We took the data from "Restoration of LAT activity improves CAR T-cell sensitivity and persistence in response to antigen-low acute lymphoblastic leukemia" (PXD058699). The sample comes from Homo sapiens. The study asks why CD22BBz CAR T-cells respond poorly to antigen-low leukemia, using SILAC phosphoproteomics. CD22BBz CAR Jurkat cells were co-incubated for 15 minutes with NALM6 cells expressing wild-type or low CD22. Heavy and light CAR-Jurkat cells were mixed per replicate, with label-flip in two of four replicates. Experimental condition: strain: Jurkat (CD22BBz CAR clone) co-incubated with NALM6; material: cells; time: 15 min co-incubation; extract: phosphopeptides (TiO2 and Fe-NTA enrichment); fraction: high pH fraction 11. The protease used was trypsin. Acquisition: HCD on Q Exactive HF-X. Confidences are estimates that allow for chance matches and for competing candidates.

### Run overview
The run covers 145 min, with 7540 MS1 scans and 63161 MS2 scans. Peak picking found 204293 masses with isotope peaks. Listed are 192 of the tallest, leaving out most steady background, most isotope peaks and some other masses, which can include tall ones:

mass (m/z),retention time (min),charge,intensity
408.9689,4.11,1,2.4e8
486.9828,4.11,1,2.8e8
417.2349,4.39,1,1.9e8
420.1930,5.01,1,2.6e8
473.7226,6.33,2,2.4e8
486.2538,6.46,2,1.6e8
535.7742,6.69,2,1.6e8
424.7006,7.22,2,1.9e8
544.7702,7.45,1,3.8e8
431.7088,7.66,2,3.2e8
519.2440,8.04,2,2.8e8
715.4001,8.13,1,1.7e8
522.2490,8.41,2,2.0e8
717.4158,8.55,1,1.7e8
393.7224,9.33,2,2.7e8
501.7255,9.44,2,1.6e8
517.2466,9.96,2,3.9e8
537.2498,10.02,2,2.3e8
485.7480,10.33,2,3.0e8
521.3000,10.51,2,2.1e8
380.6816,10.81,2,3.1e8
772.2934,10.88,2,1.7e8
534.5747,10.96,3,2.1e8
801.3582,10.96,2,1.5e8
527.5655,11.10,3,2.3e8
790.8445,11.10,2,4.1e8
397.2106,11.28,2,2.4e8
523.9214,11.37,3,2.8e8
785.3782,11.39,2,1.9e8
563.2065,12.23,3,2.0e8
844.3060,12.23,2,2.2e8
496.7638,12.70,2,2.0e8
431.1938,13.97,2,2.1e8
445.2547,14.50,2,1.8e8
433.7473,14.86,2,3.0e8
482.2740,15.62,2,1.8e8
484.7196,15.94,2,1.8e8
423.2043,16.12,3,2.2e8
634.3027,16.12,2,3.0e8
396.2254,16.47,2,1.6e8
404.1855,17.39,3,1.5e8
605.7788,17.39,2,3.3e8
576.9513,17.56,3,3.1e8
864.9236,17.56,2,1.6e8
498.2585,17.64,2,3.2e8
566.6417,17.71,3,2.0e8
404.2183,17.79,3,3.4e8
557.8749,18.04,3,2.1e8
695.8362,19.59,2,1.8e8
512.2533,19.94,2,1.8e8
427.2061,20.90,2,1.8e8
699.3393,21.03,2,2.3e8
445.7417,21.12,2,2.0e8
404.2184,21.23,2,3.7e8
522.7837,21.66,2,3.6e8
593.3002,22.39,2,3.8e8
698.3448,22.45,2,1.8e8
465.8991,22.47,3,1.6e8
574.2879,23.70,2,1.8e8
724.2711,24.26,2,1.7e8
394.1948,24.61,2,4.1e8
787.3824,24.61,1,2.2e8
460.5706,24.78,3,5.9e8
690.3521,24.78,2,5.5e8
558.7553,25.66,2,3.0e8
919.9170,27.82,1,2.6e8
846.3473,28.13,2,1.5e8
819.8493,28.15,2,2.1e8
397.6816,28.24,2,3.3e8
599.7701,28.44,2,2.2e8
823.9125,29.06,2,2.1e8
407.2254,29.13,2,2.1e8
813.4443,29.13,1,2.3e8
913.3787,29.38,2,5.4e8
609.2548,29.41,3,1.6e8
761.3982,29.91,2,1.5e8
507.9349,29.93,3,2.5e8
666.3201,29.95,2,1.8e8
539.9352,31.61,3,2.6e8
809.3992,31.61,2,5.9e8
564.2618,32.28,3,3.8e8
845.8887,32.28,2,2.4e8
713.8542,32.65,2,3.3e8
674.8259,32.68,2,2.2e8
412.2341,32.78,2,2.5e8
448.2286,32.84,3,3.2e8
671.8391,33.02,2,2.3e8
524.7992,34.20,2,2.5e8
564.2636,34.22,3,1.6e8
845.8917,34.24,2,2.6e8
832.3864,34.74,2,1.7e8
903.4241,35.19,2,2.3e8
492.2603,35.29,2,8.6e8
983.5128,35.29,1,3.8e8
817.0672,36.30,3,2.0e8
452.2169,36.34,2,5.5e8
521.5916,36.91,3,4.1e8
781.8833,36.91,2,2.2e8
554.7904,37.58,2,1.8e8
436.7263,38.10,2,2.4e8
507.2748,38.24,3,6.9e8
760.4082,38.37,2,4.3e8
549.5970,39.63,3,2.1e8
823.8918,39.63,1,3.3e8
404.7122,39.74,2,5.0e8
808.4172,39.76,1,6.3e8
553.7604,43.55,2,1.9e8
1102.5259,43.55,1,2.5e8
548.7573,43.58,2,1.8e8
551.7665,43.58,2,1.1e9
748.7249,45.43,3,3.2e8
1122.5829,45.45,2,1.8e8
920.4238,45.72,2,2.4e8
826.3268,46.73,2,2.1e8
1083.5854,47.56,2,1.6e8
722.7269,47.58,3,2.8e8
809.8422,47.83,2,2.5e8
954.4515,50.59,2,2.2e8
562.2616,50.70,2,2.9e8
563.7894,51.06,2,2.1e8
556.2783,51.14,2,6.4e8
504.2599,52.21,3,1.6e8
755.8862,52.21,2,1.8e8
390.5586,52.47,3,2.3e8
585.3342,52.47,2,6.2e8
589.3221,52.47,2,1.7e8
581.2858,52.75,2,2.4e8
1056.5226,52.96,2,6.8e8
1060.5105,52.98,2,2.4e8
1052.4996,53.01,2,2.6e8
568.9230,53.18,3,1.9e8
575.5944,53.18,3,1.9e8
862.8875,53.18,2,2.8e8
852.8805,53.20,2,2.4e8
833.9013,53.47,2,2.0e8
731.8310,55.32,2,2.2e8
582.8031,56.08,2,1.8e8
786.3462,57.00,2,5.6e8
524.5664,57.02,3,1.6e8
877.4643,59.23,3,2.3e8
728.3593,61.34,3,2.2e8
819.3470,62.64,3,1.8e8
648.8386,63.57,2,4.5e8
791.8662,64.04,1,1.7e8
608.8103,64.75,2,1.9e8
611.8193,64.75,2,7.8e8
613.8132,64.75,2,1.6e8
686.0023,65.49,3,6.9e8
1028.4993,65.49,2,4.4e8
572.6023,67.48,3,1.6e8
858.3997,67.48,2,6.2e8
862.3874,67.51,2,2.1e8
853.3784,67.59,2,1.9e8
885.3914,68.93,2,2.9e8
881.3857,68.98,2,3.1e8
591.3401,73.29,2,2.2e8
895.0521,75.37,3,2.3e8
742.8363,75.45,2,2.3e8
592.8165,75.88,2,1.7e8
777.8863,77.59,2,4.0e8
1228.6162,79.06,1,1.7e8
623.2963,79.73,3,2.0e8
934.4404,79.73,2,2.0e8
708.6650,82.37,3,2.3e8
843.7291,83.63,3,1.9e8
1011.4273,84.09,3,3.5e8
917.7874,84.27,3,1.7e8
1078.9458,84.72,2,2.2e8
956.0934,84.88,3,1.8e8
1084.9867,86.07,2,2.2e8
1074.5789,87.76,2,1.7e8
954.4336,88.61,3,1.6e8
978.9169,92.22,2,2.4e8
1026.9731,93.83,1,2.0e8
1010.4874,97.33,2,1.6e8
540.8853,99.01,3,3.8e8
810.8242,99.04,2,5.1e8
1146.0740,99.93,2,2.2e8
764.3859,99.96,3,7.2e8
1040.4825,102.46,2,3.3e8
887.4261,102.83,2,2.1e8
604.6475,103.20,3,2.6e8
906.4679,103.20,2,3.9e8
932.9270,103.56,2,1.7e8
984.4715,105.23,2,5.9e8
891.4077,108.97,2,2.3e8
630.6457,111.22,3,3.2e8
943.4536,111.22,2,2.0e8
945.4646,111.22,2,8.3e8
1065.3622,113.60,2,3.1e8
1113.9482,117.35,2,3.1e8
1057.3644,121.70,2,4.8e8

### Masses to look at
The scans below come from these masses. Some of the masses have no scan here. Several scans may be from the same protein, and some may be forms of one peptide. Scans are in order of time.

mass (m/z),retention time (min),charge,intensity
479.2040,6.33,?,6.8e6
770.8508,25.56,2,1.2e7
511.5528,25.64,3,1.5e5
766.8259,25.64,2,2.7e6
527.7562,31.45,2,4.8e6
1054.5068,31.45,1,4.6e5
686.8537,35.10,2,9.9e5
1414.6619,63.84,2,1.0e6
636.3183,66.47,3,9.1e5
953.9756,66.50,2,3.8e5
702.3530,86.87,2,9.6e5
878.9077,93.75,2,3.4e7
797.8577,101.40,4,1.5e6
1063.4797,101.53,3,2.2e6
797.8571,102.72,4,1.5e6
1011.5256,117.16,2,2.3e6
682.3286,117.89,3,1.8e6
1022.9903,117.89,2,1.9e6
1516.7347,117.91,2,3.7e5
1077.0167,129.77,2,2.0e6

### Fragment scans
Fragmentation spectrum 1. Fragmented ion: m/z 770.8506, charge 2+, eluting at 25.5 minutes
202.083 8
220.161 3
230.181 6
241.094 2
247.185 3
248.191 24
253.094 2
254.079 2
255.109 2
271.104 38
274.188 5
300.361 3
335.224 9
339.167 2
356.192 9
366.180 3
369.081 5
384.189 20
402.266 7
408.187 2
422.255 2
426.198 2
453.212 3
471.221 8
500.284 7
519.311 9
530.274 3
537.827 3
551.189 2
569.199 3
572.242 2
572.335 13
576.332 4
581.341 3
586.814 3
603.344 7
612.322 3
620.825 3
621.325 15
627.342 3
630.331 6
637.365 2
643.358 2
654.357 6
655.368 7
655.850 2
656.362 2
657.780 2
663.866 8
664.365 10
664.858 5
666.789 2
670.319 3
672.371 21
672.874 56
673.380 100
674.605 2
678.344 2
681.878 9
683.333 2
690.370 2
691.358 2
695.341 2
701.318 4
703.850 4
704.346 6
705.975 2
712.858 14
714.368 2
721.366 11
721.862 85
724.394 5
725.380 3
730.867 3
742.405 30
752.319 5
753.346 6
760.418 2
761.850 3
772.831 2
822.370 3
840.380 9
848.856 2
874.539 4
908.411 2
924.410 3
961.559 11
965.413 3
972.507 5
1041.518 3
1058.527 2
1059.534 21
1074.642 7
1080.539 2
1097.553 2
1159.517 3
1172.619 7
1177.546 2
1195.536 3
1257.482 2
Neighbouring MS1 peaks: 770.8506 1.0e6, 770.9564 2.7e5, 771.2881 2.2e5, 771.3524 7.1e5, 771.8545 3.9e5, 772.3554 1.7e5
Ion assignments: y_2 +PK(+4) 248.191, y_3 +S 335.224, y_4 +S 422.255, y_5 +P 519.311, y_6 +G 576.332, y_7 +P 673.380, y_8 +S(ph) 840.380, y_9 +K(+4) 972.507, y_10 +S 1059.534, y_10++ 530.274, y_11 +I 1172.619, y_11++ 586.814, y_12++ +S(ph) 670.319, b_2 +SN 202.083, b_3 +S(ph) 369.081, b_5 +IS 569.199, b_6 +K(+4) 701.318, y_2-H2O 230.181, y_7-H2O 655.368, y_7-NH3 656.362, y_8-H3PO4 742.405, y_8-H2O 822.370, y_10-H3PO4 961.559, y_10-H2O 1041.518, y_11-H3PO4 1074.642, y_11-H3PO4++ 537.827, y_12-H3PO4++ 621.325, y_13-H3PO4++ 678.344, b_3-H3PO4 271.104, b_4-H3PO4 384.189, b_5-H3PO4 471.221, b_5-H2O 551.189, b_6-H3PO4 603.344, b_9-H3PO4 924.410, b_12-H3PO4 1195.536, precursor-H3PO4++ 721.862, precursor-H2O++ 761.850, int(SK(+4)) 220.161, int(PGPS) 339.167, int(PGPSS) 426.198
Proposed sequence: SNS(ph)ISK(+4)S(ph)PGPSSPK(+4)
Certainty: almost certain
Competing matches: n/a

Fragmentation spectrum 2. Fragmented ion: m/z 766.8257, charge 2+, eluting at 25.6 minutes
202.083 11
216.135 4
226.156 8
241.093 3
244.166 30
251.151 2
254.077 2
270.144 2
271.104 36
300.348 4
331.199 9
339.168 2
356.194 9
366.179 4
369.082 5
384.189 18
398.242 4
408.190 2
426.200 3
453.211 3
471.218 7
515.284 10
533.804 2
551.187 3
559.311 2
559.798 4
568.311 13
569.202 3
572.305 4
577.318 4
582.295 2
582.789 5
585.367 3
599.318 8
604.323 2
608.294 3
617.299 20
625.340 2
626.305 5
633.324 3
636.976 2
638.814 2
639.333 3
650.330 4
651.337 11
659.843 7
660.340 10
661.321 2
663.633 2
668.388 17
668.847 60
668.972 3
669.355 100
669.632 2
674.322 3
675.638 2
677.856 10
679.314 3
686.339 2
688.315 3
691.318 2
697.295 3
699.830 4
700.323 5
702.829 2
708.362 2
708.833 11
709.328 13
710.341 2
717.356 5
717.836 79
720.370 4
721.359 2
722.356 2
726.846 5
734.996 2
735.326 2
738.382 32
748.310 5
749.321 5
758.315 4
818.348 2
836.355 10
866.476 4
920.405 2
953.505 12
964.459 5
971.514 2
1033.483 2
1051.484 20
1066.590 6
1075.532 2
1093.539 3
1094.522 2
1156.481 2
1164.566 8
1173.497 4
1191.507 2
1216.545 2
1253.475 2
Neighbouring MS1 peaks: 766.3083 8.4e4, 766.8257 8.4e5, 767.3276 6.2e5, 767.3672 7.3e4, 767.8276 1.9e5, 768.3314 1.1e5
Compared with scan 1, the neutral mass is about 8.05 Da lighter. Recurring here: that scan's b_2, b_3 and b_5. Shifted by that mass, divided by the ion's charge: that scan's y_9 to 964.459, y_10 to 1051.484, y_11 to 1164.566, y_11++ to 582.789.
Ion assignments: y_2 +PK 244.166, y_3 +S 331.199, y_5 +PS 515.284, y_6 +G 572.305, y_7 +P 669.355, y_8 +S(ph) 836.355, y_9 +K 964.459, y_10 +S 1051.484, y_11 +I 1164.566, y_11++ 582.789, b_2 +SN 202.083, b_3 +S(ph) 369.082, b_5 +IS 569.202, b_6 +K 697.295, y_2-H2O 226.156, y_8-H3PO4 738.382, y_8-H2O 818.348, y_9-H3PO4 866.476, y_10-H3PO4 953.505, y_10-H2O 1033.483, y_11-H3PO4 1066.590, y_11-H3PO4++ 533.804, y_12-H3PO4++ 617.299, y_13-H3PO4++ 674.322, b_3-H3PO4 271.104, b_4-H3PO4 384.189, b_5-H3PO4 471.218, b_5-H2O 551.187, b_6-H3PO4 599.318, b_12-H3PO4 1191.507, precursor-H3PO4++ 717.836, precursor-NH3++ 758.315, int(SK) 216.135, int(PGPS) 339.168, int(PGPSS) 426.200
Proposed sequence: SNS(ph)ISKS(ph)PGPSSPK
Certainty: highly likely
Competing matches: n/a

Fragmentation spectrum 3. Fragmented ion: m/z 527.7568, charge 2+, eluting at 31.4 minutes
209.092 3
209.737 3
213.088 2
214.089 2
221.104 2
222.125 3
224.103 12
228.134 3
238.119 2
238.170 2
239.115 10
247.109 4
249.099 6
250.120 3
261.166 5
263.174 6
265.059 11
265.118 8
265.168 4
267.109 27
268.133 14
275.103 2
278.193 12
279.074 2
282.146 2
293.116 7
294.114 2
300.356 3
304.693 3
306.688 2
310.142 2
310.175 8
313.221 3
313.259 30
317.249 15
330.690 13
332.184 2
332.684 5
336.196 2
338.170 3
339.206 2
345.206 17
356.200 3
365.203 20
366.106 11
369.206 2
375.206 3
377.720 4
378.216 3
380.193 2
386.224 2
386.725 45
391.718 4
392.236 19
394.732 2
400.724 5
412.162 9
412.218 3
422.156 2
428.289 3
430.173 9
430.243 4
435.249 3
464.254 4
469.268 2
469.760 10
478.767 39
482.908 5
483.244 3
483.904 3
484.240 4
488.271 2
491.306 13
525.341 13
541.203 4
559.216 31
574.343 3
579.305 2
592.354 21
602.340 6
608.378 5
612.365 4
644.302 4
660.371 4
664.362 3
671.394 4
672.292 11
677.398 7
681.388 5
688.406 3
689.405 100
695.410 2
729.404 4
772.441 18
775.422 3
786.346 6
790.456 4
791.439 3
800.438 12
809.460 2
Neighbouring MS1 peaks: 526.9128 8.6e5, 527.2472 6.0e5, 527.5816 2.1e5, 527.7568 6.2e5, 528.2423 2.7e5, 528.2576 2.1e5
Ion assignments: y_2 +PR(+6) 278.193, y_3 +N 392.236, y_4 +V 491.306, y_5 +T 592.354, y_6 +P 689.405, y_6++ 345.206, y_8++ +PT(ph) 484.240, b_3 +SPT(ph) 366.106, y_2-NH3 261.166, y_3-NH3 375.206, y_5-H2O 574.343, y_6-H2O 671.394, y_7-H3PO4 772.441, y_7-H3PO4++ 386.725, y_8-H3PO4++ 435.249, b_3-H3PO4 268.133, precursor-H3PO4++ 478.767, int(PT(ph)) 279.074, int(PTVN) 412.218
Proposed sequence: SPT(ph)PTVNPR(+6)
Certainty: highly likely
Competing matches: S(ph)PTPTVNPR(+6), less likely
Localization is not certain.

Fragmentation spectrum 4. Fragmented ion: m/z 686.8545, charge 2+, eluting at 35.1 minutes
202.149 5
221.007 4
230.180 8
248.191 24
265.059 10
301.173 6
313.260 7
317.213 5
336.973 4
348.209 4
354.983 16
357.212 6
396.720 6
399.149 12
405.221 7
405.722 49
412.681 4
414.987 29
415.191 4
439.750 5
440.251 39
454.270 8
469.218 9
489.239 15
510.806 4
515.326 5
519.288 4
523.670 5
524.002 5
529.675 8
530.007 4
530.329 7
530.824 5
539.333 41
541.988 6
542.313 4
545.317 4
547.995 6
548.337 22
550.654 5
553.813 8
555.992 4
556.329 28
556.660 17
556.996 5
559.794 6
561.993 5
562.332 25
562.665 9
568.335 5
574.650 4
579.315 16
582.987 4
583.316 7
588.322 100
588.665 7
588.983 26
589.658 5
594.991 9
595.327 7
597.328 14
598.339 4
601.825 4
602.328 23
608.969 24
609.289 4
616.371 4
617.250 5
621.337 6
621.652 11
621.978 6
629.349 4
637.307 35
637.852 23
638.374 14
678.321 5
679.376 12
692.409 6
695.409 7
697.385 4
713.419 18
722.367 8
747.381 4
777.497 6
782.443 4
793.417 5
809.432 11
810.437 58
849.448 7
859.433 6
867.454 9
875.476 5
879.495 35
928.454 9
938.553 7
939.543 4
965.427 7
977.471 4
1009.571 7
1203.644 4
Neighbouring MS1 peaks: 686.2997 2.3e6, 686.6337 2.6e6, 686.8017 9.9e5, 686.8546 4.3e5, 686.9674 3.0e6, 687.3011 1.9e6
Ion assignments: y_2 +PK(+4) 248.191, y_9 938.553, y_10 +A 1009.571, y_11++ +P 553.813, y_12++ +S(ph) 637.307, y_2-H2O 230.180, y_12-H3PO4++ 588.322, precursor-H3PO4++ 637.852
Proposed sequence: VS(ph)PAGGTLDDK(+4)PK(+4)
Certainty: less likely
Competing matches: n/a

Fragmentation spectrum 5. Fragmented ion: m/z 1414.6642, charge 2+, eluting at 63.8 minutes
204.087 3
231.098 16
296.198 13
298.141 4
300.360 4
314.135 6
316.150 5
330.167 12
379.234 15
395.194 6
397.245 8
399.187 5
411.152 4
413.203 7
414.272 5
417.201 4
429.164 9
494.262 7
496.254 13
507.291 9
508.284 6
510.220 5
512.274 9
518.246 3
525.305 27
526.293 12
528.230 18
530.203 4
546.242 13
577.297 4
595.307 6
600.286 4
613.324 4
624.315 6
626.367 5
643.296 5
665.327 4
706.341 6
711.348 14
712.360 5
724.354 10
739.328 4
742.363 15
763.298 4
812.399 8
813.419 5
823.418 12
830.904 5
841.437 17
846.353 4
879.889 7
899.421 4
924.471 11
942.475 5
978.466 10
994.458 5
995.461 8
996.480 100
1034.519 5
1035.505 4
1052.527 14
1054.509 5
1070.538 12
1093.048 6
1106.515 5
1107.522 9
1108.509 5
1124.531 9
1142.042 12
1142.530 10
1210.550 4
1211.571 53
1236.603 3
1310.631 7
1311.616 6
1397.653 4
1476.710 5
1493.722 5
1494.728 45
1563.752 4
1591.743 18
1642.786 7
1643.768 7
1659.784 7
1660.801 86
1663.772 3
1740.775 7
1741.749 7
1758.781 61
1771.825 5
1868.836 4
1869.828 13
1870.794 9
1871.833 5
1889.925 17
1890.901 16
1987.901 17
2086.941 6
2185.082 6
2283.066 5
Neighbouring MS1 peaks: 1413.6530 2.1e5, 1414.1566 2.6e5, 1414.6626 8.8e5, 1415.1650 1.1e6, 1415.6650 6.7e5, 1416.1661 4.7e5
Ion assignments: y_4 496.254, y_5 +Q 624.315, y_6 +S 711.348, y_7 +T 812.399, y_8 +S 899.421, y_9 +P 996.480, y_10 +Q 1124.531, y_11 +S 1211.571, y_12 +V 1310.631, y_13 +S 1397.653, y_14 +P 1494.728, y_16 +PS(ph) 1758.781, y_16++ 879.889, y_18 +TQ 1987.901, y_18++ 994.458, y_19 +V 2086.941, y_21 +PV 2283.066, y_21++ 1142.042, b_2 +TE 231.098, b_3 +V 330.167, b_4 +S 417.201, b_5 +E 546.242, b_6 +P 643.296, b_7 +V 742.363, b_8 +V 841.437, b_9 +T 942.475, b_10 +Q 1070.538, y_9-H2O 978.466, y_10-H2O 1106.515, y_10-NH3 1107.522, y_14-H2O 1476.710, y_15-H3PO4 1563.752, y_16-H3PO4 1660.801, y_16-H2O 1740.775, y_16-NH3 1741.749, y_16-H3PO4++ 830.904, y_17-H2O 1868.836, y_17-NH3 1869.828, y_18-H3PO4 1889.925, y_21-H3PO4 2185.082, y_21-H3PO4++ 1093.048, b_4-H2O 399.187, b_5-H2O 528.230, b_7-H2O 724.354, b_8-H2O 823.418, b_9-H2O 924.471, b_10-H2O 1052.527, b_12-H3PO4 1236.603, a_5 518.246, int(PVV) 296.198, int(EVS-H2O) 298.141, int(SEP) 314.135, int(EVS) 316.150, int(PVVT) 397.245, int(VSEP) 413.203, int(PVVTQ) 525.305
Proposed sequence: TEVSEPVVTQPS(ph)PSVSQPSTSQSEEK(+4)
Certainty: almost certain
Competing matches: n/a

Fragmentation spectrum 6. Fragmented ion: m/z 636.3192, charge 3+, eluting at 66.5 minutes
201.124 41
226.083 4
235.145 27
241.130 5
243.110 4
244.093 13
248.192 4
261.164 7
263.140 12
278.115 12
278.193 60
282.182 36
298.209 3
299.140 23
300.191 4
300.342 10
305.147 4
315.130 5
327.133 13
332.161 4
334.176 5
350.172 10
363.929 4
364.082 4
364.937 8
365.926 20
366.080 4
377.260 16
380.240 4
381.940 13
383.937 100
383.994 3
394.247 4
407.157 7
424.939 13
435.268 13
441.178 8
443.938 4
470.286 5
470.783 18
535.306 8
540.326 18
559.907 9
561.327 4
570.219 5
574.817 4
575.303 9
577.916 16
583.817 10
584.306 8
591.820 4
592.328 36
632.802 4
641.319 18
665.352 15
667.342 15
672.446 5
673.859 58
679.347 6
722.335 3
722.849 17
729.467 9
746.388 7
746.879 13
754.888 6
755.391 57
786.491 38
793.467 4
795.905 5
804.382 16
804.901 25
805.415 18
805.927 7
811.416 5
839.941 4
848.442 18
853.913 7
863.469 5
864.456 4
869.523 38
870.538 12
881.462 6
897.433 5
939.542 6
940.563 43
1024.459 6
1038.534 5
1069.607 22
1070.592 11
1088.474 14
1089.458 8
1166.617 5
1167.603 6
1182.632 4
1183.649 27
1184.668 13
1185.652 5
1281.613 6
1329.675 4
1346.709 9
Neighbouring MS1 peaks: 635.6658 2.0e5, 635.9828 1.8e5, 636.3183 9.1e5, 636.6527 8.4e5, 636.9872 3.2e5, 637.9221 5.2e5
Ion assignments: y_2 +PR(+6) 278.193, y_3 +V 377.260, y_4 +Y 540.326, y_5 +K(+4) 672.446, y_6 +G 729.467, y_7 +G 786.491, y_9 +AT(ph) 1038.534, y_11 +NE 1281.613, y_11++ 641.319, y_12++ +Y 722.849, y_13++ +Y 804.382, y_14++ +V 853.913, y_15++ +S 897.433, b_2 +IS 201.124, b_3 +V 300.191, y_2-NH3 261.164, y_8-H3PO4 869.523, y_8-H3PO4++ 435.268, y_9-H3PO4 940.563, y_9-H3PO4++ 470.783, y_10-H3PO4 1069.607, y_10-H3PO4++ 535.306, y_11-H3PO4 1183.649, y_11-H3PO4++ 592.328, y_11-NH3++ 632.802, y_12-H3PO4 1346.709, y_12-H3PO4++ 673.859, y_13-H3PO4++ 755.391, y_15-H3PO4++ 848.442, b_3-H2O 282.182, int(NE-H2O) 226.083, int(VY-CO) 235.145, int(NE) 244.093, int(VY) 263.140, int(YN) 278.115, int(YY-CO) 299.140, int(NEA) 315.130, int(YY) 327.133, int(SVY-H2O) 332.161, int(SVY) 350.172, int(YNE) 407.157, int(YYN) 441.178, int(YYNE) 570.219
Proposed sequence: ISVYYNEAT(ph)GGK(+4)YVPR(+6)
Certainty: almost certain
Competing matches: n/a

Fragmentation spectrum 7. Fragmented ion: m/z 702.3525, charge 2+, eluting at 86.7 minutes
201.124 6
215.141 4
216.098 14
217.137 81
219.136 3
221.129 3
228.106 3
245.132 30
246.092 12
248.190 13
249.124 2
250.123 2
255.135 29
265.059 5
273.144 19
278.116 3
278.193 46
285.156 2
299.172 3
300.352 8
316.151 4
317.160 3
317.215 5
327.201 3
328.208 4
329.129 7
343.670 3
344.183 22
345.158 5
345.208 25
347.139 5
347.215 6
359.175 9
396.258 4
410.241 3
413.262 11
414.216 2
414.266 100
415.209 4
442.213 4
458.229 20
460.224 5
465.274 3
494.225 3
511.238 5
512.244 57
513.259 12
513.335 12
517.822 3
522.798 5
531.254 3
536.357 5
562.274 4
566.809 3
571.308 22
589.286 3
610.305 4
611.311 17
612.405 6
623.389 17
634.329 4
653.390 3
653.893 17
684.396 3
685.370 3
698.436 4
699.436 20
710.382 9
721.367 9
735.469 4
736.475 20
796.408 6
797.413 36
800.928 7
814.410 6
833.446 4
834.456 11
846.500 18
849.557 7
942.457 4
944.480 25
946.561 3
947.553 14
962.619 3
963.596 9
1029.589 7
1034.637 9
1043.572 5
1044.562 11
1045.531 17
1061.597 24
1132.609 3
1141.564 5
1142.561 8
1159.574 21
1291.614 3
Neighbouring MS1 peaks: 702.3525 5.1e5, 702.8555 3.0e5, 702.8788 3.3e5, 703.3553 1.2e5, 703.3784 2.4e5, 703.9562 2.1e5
Ion assignments: y_2 +PK(+4) 248.190, y_4 +PS(ph) 512.244, y_5 +V 611.311, y_6 +V 710.382, y_7 +S 797.413, y_8 +F 944.480, y_9 +T 1045.531, y_10 +N 1159.574, b_2 +IM 245.132, b_3 +N 359.175, b_4 +T 460.224, y_3-H3PO4 317.215, y_4-H3PO4 414.266, y_5-H3PO4 513.335, y_6-H3PO4 612.405, y_7-H3PO4 699.436, y_8-H3PO4 846.500, y_9-H3PO4 947.553, y_10-H3PO4 1061.597, y_10-H2O 1141.564, b_4-H2O 442.213, b_5-H2O 589.286, a_2 217.137, int(NT) 216.098, int(TF-CO) 221.129, int(MN) 246.092, int(TF) 249.124, int(PS(ph)) 265.059, int(MNT-H2O) 329.129, int(MNT) 347.139
Proposed sequence: IMNTFSVVPS(ph)PK(+4)
Certainty: almost certain
Competing matches: n/a

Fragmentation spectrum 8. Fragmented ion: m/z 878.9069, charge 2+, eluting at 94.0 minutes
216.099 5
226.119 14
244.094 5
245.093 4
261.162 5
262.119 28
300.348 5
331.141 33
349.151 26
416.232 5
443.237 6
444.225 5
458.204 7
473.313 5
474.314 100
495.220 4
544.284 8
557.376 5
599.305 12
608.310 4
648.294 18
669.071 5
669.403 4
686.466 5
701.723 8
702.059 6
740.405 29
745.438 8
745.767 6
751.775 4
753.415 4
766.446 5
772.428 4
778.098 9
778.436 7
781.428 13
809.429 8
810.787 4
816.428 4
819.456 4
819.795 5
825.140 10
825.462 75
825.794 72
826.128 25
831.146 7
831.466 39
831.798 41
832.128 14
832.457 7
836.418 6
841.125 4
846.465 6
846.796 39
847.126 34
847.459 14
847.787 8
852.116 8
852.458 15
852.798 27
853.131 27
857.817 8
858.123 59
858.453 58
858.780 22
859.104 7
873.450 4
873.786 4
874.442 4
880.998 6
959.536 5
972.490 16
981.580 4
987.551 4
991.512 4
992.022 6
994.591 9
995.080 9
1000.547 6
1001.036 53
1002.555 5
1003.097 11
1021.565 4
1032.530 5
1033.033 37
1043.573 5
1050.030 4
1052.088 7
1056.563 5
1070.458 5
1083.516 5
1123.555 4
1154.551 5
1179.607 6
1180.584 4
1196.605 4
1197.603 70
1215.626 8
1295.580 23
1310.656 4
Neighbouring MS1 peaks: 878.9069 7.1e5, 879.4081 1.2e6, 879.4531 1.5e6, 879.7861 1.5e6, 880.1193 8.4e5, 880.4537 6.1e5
Ion assignments: y_3 +FDR(+6) 443.237, y_4 +T 544.284, y_6 +PV 740.405, y_8 +YS(ph) 1070.458, y_10 +PQ 1295.580, y_10++ 648.294, b_2 +FN 262.119, b_3 +S 349.151, y_7-H3PO4 809.429, y_8-H3PO4 972.490, y_10-H3PO4 1197.603, y_10-H3PO4++ 599.305, b_2-NH3 245.093, b_3-H2O 331.141, b_4-H2O 444.225
Proposed sequence: FNSLPQYS(ph)PVTFDR(+6)
Certainty: almost certain
Competing matches: n/a

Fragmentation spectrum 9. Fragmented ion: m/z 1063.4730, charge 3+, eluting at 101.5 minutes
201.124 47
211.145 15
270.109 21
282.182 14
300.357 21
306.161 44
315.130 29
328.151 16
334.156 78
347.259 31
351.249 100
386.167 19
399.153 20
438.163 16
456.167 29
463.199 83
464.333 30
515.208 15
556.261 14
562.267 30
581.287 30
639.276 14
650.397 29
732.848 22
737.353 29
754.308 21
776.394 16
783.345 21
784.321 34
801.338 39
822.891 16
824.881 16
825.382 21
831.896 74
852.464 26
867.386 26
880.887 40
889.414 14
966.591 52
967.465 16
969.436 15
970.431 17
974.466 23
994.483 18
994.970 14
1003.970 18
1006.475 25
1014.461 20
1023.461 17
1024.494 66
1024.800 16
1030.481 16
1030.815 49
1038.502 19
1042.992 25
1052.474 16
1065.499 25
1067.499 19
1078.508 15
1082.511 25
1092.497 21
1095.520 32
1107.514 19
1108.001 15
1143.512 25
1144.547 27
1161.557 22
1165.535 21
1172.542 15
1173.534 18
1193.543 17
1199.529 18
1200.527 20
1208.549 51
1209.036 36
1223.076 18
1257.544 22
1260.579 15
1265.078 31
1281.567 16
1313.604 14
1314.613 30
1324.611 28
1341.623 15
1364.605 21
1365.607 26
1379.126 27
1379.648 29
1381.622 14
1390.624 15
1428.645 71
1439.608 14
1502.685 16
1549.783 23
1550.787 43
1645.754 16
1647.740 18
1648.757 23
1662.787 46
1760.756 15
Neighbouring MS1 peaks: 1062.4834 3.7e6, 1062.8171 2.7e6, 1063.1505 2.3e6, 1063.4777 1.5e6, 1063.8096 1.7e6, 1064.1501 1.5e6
Ion assignments: y_5 650.397, y_7 +SD 852.464, y_8 +D 967.465, y_9 +G 1024.494, y_10 +H 1161.557, y_10++ 581.287, y_11 +Y 1324.611, y_15 1760.756, y_15++ 880.887, y_18++ +GID 1023.461, y_22++ 1257.544, b_2 +FW 334.156, b_3 +E 463.199, b_4 +V 562.267, b_9 1143.512, b_10 +G 1200.527, b_11 +I 1313.604, b_12 +D 1428.645, y_9-H2O 1006.475, y_10-NH3 1144.547, y_13-H3PO4++ 732.848, y_15-H3PO4 1662.787, y_15-H3PO4++ 831.896, y_16-H3PO4++ 889.414, y_18-H3PO4++ 974.466, y_18-H2O++ 1014.461, y_19-H3PO4++ 1042.992, y_20-H3PO4++ 1107.514, y_22-H3PO4++ 1208.549, y_23-H3PO4++ 1265.078, y_24-H3PO4++ 1314.613, y_25-H3PO4++ 1379.126, a_2 306.161, a_10 1172.542, precursor-H3PO4+++ 1030.815, int(IS) 201.124
Proposed sequence: FWEVISDEHGIDPTGT(ph)YHGDSDLQLDR(+6)
Certainty: highly likely
Competing matches: FWEVISDEHGIDPT(ph)GTYHGDSDLQLDR(+6), less likely
Localization is not certain.

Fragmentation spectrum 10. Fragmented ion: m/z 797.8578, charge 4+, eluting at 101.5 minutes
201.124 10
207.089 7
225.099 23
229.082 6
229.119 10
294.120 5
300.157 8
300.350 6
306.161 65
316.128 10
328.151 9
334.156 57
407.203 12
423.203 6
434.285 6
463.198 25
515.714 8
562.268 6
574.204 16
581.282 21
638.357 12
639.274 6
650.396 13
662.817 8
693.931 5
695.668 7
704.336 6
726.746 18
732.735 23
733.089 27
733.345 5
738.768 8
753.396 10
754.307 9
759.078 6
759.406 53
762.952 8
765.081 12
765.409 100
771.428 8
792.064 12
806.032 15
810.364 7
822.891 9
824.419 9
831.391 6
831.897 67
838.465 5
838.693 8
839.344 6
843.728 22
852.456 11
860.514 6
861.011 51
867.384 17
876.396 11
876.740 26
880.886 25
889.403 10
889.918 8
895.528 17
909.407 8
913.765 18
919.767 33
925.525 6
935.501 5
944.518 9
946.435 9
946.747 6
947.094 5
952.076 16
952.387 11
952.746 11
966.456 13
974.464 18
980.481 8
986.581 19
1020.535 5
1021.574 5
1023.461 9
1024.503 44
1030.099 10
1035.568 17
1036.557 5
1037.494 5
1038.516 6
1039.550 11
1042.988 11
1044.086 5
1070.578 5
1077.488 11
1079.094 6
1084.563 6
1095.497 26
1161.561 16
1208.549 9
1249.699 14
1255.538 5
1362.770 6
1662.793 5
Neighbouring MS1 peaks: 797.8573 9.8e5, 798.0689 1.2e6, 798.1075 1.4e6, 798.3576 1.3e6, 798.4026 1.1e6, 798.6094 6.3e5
The same neutral mass as scan 9, at another charge and at about the same time. Recurring here: scan 9's b_4, y_5, y_7, y_9, y_10, y_10++, y_15++ and y_18++.
Ion assignments: y_5 650.396, y_7 +SD 852.456, y_9 +GD 1024.503, y_10 +H 1161.561, y_10++ 581.282, y_11++ +Y 662.817, y_15++ 880.886, y_18++ +GID 1023.461, y_22+++ 838.693, y_23+++ +I 876.396, y_24+++ +V 909.407, b_2 +FW 334.156, b_3 +E 463.198, b_4 +V 562.268, y_12-H3PO4++ 704.336, y_15-H3PO4 1662.793, y_15-H3PO4++ 831.897, y_16-H3PO4++ 889.403, y_18-H3PO4++ 974.464, y_19-H3PO4++ 1042.988, y_22-H3PO4++ 1208.549, a_2 306.161, int(HGID) 423.203
Proposed sequence: FWEVISDEHGIDPTGT(ph)YHGDSDLQLDR(+6)
Certainty: more likely than not
Competing matches: FWEVISDEHGIDPT(ph)GTYHGDSDLQLDR(+6), less likely
Localization is not certain.

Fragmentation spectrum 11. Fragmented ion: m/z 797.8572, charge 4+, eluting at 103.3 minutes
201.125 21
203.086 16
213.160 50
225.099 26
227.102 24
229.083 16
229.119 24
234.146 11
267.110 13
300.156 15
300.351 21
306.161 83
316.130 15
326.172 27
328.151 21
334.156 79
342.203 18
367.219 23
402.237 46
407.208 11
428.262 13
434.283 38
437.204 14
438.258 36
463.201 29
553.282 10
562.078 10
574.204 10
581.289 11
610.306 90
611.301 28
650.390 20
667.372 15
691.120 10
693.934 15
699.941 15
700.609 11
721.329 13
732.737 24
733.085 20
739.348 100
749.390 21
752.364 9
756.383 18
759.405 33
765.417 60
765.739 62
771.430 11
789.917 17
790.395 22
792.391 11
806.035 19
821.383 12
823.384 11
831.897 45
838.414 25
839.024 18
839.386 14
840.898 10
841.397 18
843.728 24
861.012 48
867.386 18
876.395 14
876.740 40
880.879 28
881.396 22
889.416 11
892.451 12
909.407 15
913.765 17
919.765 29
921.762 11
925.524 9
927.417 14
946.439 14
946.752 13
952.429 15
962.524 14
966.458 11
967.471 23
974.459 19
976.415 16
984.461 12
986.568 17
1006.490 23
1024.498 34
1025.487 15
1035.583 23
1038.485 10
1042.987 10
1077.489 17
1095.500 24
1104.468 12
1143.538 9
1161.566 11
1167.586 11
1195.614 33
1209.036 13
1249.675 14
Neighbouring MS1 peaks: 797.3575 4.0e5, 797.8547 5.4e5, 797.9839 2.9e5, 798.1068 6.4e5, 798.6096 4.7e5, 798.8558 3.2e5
Same neutral mass as scan 9, in a different charge state, but 2 min later. A modification may sit on another residue here, which would move the fragments between the two sites. The peaks in common include that scan's b_2, b_3, y_5, y_8, y_9, y_10, y_10++ and y_15++.
Ion assignments: y_5 650.390, y_6 +D 765.417, y_8 +DS 967.471, y_9 +G 1024.498, y_10 +H 1161.566, y_10++ 581.289, y_15++ 880.879, y_23+++ 876.395, y_24+++ +V 909.407, y_25+++ +E 952.429, b_2 +FW 334.156, b_3 +E 463.201, y_9-H2O 1006.490, y_10-H2O 1143.538, y_15-H3PO4++ 831.897, y_16-H3PO4++ 889.416, y_18-H3PO4++ 974.459, y_19-H3PO4++ 1042.987, a_2 306.161, int(IDP) 326.172, int(EVI) 342.203
Proposed sequence: FWEVISDEHGIDPT(ph)GTYHGDSDLQLDR(+6)
Certainty: about even
Competing matches: FWEVISDEHGIDPTGT(ph)YHGDSDLQLDR(+6), less likely
Localization is not certain.

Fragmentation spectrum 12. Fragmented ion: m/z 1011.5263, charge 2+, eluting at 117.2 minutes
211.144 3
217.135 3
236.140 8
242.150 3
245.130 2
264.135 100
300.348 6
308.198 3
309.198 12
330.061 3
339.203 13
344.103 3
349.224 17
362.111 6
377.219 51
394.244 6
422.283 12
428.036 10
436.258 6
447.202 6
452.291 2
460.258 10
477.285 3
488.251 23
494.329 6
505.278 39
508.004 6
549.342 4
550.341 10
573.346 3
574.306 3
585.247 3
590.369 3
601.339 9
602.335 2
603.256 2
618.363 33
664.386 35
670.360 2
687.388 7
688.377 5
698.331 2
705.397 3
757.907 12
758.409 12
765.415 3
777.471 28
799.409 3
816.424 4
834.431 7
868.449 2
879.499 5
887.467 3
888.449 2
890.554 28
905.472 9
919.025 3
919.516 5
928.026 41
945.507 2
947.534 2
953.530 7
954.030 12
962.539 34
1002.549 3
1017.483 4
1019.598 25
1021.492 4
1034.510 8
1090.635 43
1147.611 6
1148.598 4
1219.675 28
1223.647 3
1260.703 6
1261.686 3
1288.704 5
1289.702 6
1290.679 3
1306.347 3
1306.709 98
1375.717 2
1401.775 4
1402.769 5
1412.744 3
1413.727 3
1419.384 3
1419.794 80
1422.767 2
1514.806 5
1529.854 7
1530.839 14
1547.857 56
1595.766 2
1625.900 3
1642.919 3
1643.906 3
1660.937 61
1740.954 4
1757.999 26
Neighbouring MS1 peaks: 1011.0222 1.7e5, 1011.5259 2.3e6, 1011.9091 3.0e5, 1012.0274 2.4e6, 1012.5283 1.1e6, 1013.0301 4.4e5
Ion assignments: y_2 +QR(+6) 309.198, y_3 +L 422.283, y_4 +Q 550.341, y_5 +N 664.386, y_6 +L 777.471, y_7 +L 890.554, y_8 +E 1019.598, y_9 +A 1090.635, y_10 +E 1219.675, y_11 +S 1306.709, y_12 +L 1419.794, y_13 +Q 1547.857, y_14 +L 1660.937, y_15 +P 1757.999, y_15++ 879.499, y_16++ +P 928.026, b_3 +S(ph)PP 362.111, b_5 +LQ 603.256, y_10-H2O++ 601.339, y_11-H2O 1288.704, y_12-H2O 1401.775, y_12-NH3 1402.769, y_13-H2O 1529.854, y_13-NH3 1530.839, y_14-H2O 1642.919, y_14-NH3 1643.906, y_15-NH3 1740.954, y_16-H2O++ 919.025, y_16-NH3++ 919.516, b_3-H3PO4 264.135, b_3-H2O 344.103, b_4-H3PO4 377.219, b_5-H3PO4 505.278, b_5-H2O 585.247, b_6-H3PO4 618.363, b_6-H2O 698.331, b_7-H3PO4 705.397, b_8-H3PO4 834.431, b_9-H3PO4 905.472, b_10-H3PO4 1034.510, b_11-H3PO4 1147.611, precursor-H3PO4++ 962.539, int(PL) 211.144, int(LQ) 242.150, int(PPL) 308.198, int(PLQ) 339.203, int(PPLQ) 436.258, int(PLQL) 452.291, int(PPLQL) 549.342, y_11-H2O iso1 1289.702
Proposed sequence: S(ph)PPLQLSEAELLNQLQR(+6)
Certainty: almost certain
Competing matches: n/a

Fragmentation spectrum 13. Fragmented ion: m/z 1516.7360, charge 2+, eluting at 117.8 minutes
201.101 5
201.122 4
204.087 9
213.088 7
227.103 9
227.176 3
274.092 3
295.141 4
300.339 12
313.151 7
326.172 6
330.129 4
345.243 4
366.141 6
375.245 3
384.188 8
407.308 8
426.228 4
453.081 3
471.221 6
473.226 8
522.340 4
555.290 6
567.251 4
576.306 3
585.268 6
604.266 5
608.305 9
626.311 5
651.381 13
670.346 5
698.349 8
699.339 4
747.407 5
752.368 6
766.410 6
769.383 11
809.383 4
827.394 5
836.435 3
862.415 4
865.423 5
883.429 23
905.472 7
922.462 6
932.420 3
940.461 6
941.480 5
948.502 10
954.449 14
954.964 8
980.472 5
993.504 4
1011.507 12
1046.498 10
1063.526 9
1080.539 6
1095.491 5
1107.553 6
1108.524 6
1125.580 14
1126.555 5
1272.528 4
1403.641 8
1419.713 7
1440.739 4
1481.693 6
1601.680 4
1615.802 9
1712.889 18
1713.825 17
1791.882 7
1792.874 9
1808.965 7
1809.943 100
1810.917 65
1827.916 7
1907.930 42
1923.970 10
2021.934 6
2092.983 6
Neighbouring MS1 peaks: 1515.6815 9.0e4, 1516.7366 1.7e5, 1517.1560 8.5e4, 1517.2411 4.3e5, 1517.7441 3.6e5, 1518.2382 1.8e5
Ion assignments: y_3 +LIR(+6) 407.308, y_4 +D 522.340, y_5 +E 651.381, y_6 +D 766.410, y_8 +S(ph)L 1046.498, y_11 +LED 1403.641, y_14 +PVN 1713.825, y_16 +PP 1907.930, y_16++ 954.449, y_17 +N 2021.934, y_18 +A 2092.983, b_6 626.311, b_9 +SGG 827.394, b_10 +L 940.461, b_11 +A 1011.507, y_8-H3PO4 948.502, y_9-H3PO4 1063.526, y_10-H2O 1272.528, y_12-H3PO4 1419.713, y_14-H3PO4 1615.802, y_15-H3PO4 1712.889, y_15-H2O 1792.874, y_16-H3PO4 1809.943, y_16-H3PO4++ 905.472, y_17-H3PO4 1923.970, b_6-H2O 608.305, b_8-H2O 752.368, b_9-H2O 809.383, b_10-H2O 922.462, b_11-H2O 993.504, b_12-H2O 1107.553, b_12-NH3 1108.524, int(LI) 227.176, int(PSQ-H2O) 295.141, int(PSQ) 313.151, int(PSQA) 384.188, int(PSQAS) 471.221
Proposed sequence: ELPSQASGGLANPPPVNLEDS(ph)LDEDLIR(+6)
Certainty: almost certain
Competing matches: n/a

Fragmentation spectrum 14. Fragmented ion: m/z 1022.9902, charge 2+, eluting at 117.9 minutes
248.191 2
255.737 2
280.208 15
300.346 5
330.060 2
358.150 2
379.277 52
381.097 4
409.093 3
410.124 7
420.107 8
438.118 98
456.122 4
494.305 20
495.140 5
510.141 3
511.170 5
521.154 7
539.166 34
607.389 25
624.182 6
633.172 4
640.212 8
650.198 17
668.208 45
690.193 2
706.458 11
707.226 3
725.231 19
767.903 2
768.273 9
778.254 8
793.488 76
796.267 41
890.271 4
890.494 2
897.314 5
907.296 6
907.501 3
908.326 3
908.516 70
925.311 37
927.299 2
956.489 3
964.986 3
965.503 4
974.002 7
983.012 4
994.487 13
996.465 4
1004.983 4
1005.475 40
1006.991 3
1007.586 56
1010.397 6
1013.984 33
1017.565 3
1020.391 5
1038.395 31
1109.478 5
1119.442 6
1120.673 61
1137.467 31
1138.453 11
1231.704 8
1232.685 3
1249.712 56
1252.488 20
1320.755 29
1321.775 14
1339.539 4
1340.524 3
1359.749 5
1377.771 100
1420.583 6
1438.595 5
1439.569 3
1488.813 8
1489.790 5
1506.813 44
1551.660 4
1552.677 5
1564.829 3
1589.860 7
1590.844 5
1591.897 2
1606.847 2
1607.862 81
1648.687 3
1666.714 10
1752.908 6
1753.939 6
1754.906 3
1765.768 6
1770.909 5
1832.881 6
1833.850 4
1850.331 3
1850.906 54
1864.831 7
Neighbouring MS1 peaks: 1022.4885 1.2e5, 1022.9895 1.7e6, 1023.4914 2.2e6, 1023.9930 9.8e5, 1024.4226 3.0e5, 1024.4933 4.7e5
Ion assignments: y_2 +VR(+6) 280.208, y_3 +V 379.277, y_4 +D 494.305, y_5 +L 607.389, y_6 +V 706.458, y_7 +S 793.488, y_8 +D 908.516, y_9 +V 1007.586, y_10 +L 1120.673, y_11 +E 1249.712, y_12 +A 1320.755, y_13 +G 1377.771, y_14 +E 1506.813, y_15 +T 1607.862, y_16 +Y(ph) 1850.906, y_17++ +H 994.487, b_3 +GHY(ph) 438.118, b_4 +T 539.166, b_5 +E 668.208, b_6 +G 725.231, b_7 +A 796.267, b_8 +E 925.311, b_9 +L 1038.395, b_10 +V 1137.467, b_11 +D 1252.488, b_13 +SV 1438.595, b_15 +LD 1666.714, b_16 +V 1765.768, b_17 +V 1864.831, y_11-H2O 1231.704, y_11-NH3 1232.685, y_13-H2O 1359.749, y_14-H2O 1488.813, y_14-NH3 1489.790, y_15-H2O 1589.860, y_15-NH3 1590.844, y_16-H2O 1832.881, y_16-NH3 1833.850, b_3-H2O 420.107, b_4-H2O 521.154, b_5-H2O 650.198, b_6-H2O 707.226, b_7-H2O 778.254, b_8-H2O 907.296, b_9-H2O 1020.391, b_13-H2O 1420.583, b_15-H2O 1648.687, a_3 410.124, a_4 511.170, a_5 640.212, a_7 768.273, a_8 897.314, a_9 1010.397, precursor-H3PO4++ 974.002, precursor-H2O++ 1013.984, int(HY(ph)) 381.097
Proposed sequence: GHY(ph)TEGAELVDSVLDVVR(+6)
Certainty: almost certain
Competing matches: n/a

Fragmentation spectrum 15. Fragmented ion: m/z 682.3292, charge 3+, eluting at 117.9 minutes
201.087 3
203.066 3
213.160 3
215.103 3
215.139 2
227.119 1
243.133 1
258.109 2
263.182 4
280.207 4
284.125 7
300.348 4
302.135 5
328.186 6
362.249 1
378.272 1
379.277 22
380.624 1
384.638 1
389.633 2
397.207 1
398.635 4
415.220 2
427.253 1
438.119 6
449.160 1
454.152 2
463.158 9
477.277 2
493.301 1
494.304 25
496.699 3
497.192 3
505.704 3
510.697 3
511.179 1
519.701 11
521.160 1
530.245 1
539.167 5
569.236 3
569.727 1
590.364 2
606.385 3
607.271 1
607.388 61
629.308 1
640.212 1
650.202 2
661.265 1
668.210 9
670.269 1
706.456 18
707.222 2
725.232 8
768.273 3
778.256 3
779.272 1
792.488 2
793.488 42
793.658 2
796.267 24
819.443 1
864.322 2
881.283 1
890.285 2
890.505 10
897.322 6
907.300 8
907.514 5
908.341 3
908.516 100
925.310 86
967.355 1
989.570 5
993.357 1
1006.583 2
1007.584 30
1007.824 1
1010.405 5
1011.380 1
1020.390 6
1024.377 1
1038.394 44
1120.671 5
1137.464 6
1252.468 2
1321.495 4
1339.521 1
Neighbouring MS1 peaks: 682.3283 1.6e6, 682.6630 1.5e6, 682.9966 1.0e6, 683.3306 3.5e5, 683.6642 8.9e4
The same neutral mass as scan 14, at another charge and at about the same time. Recurring here: scan 14's y_3, y_4, y_5, y_6, y_7, y_8, y_9 and y_10.
Ion assignments: y_2 +VR(+6) 280.207, y_3 +V 379.277, y_4 +D 494.304, y_5 +L 607.388, y_6 +V 706.456, y_7 +S 793.488, y_8 +D 908.516, y_9 +V 1007.584, y_10 +L 1120.671, b_3 +GHY(ph) 438.119, b_4 +T 539.167, b_5 +E 668.210, b_6 +G 725.232, b_7 +A 796.267, b_7++ 398.635, b_8 +E 925.310, b_8++ 463.158, b_9 +L 1038.394, b_9++ 519.701, b_10 +V 1137.464, b_10++ 569.236, b_12 +DS 1339.521, b_12++ 670.269, y_2-NH3 263.182, y_3-NH3 362.249, y_4-NH3 477.277, y_5-NH3 590.364, y_8-H2O 890.505, y_9-H2O 989.570, b_4-H2O 521.160, b_5-H2O 650.202, b_6-H2O 707.222, b_7-H2O 778.256, b_7-H2O++ 389.633, b_8-H2O 907.300, b_8-H2O++ 454.152, b_9-H2O 1020.390, b_9-H2O++ 510.697, b_12-H2O++ 661.265, a_5 640.212, a_7 768.273, a_9 1010.405, int(AE) 201.087, int(DS) 203.066, int(LV) 213.160, int(VD) 215.103, int(EL-CO) 215.139, int(EL) 243.133, int(EGA) 258.109, int(VDS-H2O) 284.125, int(VDS) 302.135, int(LVD) 328.186, int(LVDS) 415.220, int(VLDV) 427.253
Proposed sequence: GHY(ph)TEGAELVDSVLDVVR(+6)
Certainty: almost certain
Competing matches: n/a

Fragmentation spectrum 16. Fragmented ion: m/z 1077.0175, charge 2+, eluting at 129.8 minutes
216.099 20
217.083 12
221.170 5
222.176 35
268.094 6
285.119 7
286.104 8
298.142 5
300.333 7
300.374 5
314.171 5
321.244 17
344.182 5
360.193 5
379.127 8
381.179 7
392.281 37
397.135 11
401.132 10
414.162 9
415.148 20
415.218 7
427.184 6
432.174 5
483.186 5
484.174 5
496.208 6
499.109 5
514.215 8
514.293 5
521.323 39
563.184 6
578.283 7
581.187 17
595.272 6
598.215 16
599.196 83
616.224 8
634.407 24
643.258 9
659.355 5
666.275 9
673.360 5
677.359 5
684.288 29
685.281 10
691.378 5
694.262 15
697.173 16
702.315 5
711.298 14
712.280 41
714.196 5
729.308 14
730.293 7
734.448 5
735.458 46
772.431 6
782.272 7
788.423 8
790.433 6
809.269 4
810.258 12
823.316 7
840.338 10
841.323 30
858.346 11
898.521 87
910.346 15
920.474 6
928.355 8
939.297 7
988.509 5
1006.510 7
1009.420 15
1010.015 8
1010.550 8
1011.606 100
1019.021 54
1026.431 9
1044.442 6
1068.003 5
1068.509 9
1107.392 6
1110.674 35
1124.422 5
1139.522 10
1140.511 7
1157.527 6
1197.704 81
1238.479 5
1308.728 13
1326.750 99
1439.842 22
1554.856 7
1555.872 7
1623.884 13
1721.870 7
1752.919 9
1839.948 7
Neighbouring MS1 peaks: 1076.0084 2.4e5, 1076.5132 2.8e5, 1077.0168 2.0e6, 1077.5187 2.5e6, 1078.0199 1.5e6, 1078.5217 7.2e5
Ion assignments: y_2 +AK(+4) 222.176, y_3 +V 321.244, y_4 +A 392.281, y_5 +E 521.323, y_6 +I 634.407, y_7 +T 735.458, y_8 +Y 898.521, y_9 +I 1011.606, y_10 +V 1110.674, y_11 +S 1197.704, y_12 +E 1326.750, y_13 +I 1439.842, y_14 +D 1554.856, y_15 +S(ph) 1721.870, b_2 +QS 216.099, b_4 +SE 432.174, b_6 +S(ph)D 714.196, y_12-H2O 1308.728, y_15-H3PO4 1623.884, y_16-H3PO4 1752.919, y_17-H3PO4 1839.948, b_3-H2O 285.119, b_3-NH3 286.104, b_4-H2O 414.162, b_4-NH3 415.148, b_6-H3PO4 616.224, b_6-NH3 697.173, b_7-H3PO4 729.308, b_7-H2O 809.269, b_7-NH3 810.258, b_8-H3PO4 858.346, b_8-NH3 939.297, b_10-H3PO4 1044.442, b_10-H2O 1124.422, b_11-H3PO4 1157.527, b_11-NH3 1238.479, precursor-H2O++ 1068.003, precursor-NH3++ 1068.509, int(SE) 217.083, int(IEA) 314.171, int(TIE) 344.182, int(TIEA) 415.218, int(SES(ph)D) 499.109, y_14 iso1 1555.872
Proposed sequence: QSSES(ph)DIESVIYTIEAVAK(+4)
Certainty: almost certain
Competing matches: n/a

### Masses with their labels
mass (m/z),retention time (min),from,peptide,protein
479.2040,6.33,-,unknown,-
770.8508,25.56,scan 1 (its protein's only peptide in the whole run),SNS(ph)ISK(+4)S(ph)PGPSSPK(+4),LIMK2 (rests on one peptide)
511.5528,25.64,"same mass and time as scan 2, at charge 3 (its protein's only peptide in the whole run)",SNS(ph)ISKS(ph)PGPSSPK,LIMK2 (rests on one peptide)
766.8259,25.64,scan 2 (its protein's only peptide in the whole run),SNS(ph)ISKS(ph)PGPSSPK,LIMK2 (rests on one peptide)
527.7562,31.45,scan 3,SPT(ph)PTVNPR(+6) (site uncertain),BBX
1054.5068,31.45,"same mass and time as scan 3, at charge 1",SPT(ph)PTVNPR(+6) (site uncertain),BBX
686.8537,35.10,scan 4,VS(ph)PAGGTLDDK(+4)PK(+4) (only a guess),"BBX, if the peptide is right"
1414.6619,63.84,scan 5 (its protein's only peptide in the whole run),TEVSEPVVTQPS(ph)PSVSQPSTSQSEEK(+4),ZFAND5 (rests on one peptide)
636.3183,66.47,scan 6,ISVYYNEAT(ph)GGK(+4)YVPR(+6),TUBB
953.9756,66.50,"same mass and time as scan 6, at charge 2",ISVYYNEAT(ph)GGK(+4)YVPR(+6),TUBB
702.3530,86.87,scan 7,IMNTFSVVPS(ph)PK(+4),TUBB (or a close relative)
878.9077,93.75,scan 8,FNSLPQYS(ph)PVTFDR(+6),BBX
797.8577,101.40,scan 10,FWEVISDEHGIDPTGT(ph)YHGDSDLQLDR(+6) (site uncertain),TUBB
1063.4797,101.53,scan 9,FWEVISDEHGIDPTGT(ph)YHGDSDLQLDR(+6) (site uncertain),TUBB
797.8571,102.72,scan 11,FWEVISDEHGIDPT(ph)GTYHGDSDLQLDR(+6) (site uncertain),TUBB
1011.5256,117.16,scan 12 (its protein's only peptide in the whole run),S(ph)PPLQLSEAELLNQLQR(+6),ZNF646 (rests on one peptide)
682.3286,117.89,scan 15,GHY(ph)TEGAELVDSVLDVVR(+6),TUBB (or a close relative)
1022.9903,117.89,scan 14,GHY(ph)TEGAELVDSVLDVVR(+6),TUBB (or a close relative)
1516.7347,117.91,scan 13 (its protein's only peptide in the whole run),ELPSQASGGLANPPPVNLEDS(ph)LDEDLIR(+6),UBN1 (rests on one peptide)
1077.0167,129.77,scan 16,QSSES(ph)DIESVIYTIEAVAK(+4),BBX

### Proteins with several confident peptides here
- Scans 3, 8 and 16: 3 peptides of HMG box transcription factor BBX (BBX, Q8WY36). These scans cover residues 159-167, 477-495 and 697-710 of its 941 residues. Scan 4 may belong here too.
- Scans 6, 7, 9, 10, 11, 14 and 15: 4 peptides of Tubulin beta chain (TUBB, P07437). These scans cover residues 20-62, 104-121 and 163-174 of its 444 residues. 2 of the peptides could also come from a close relative.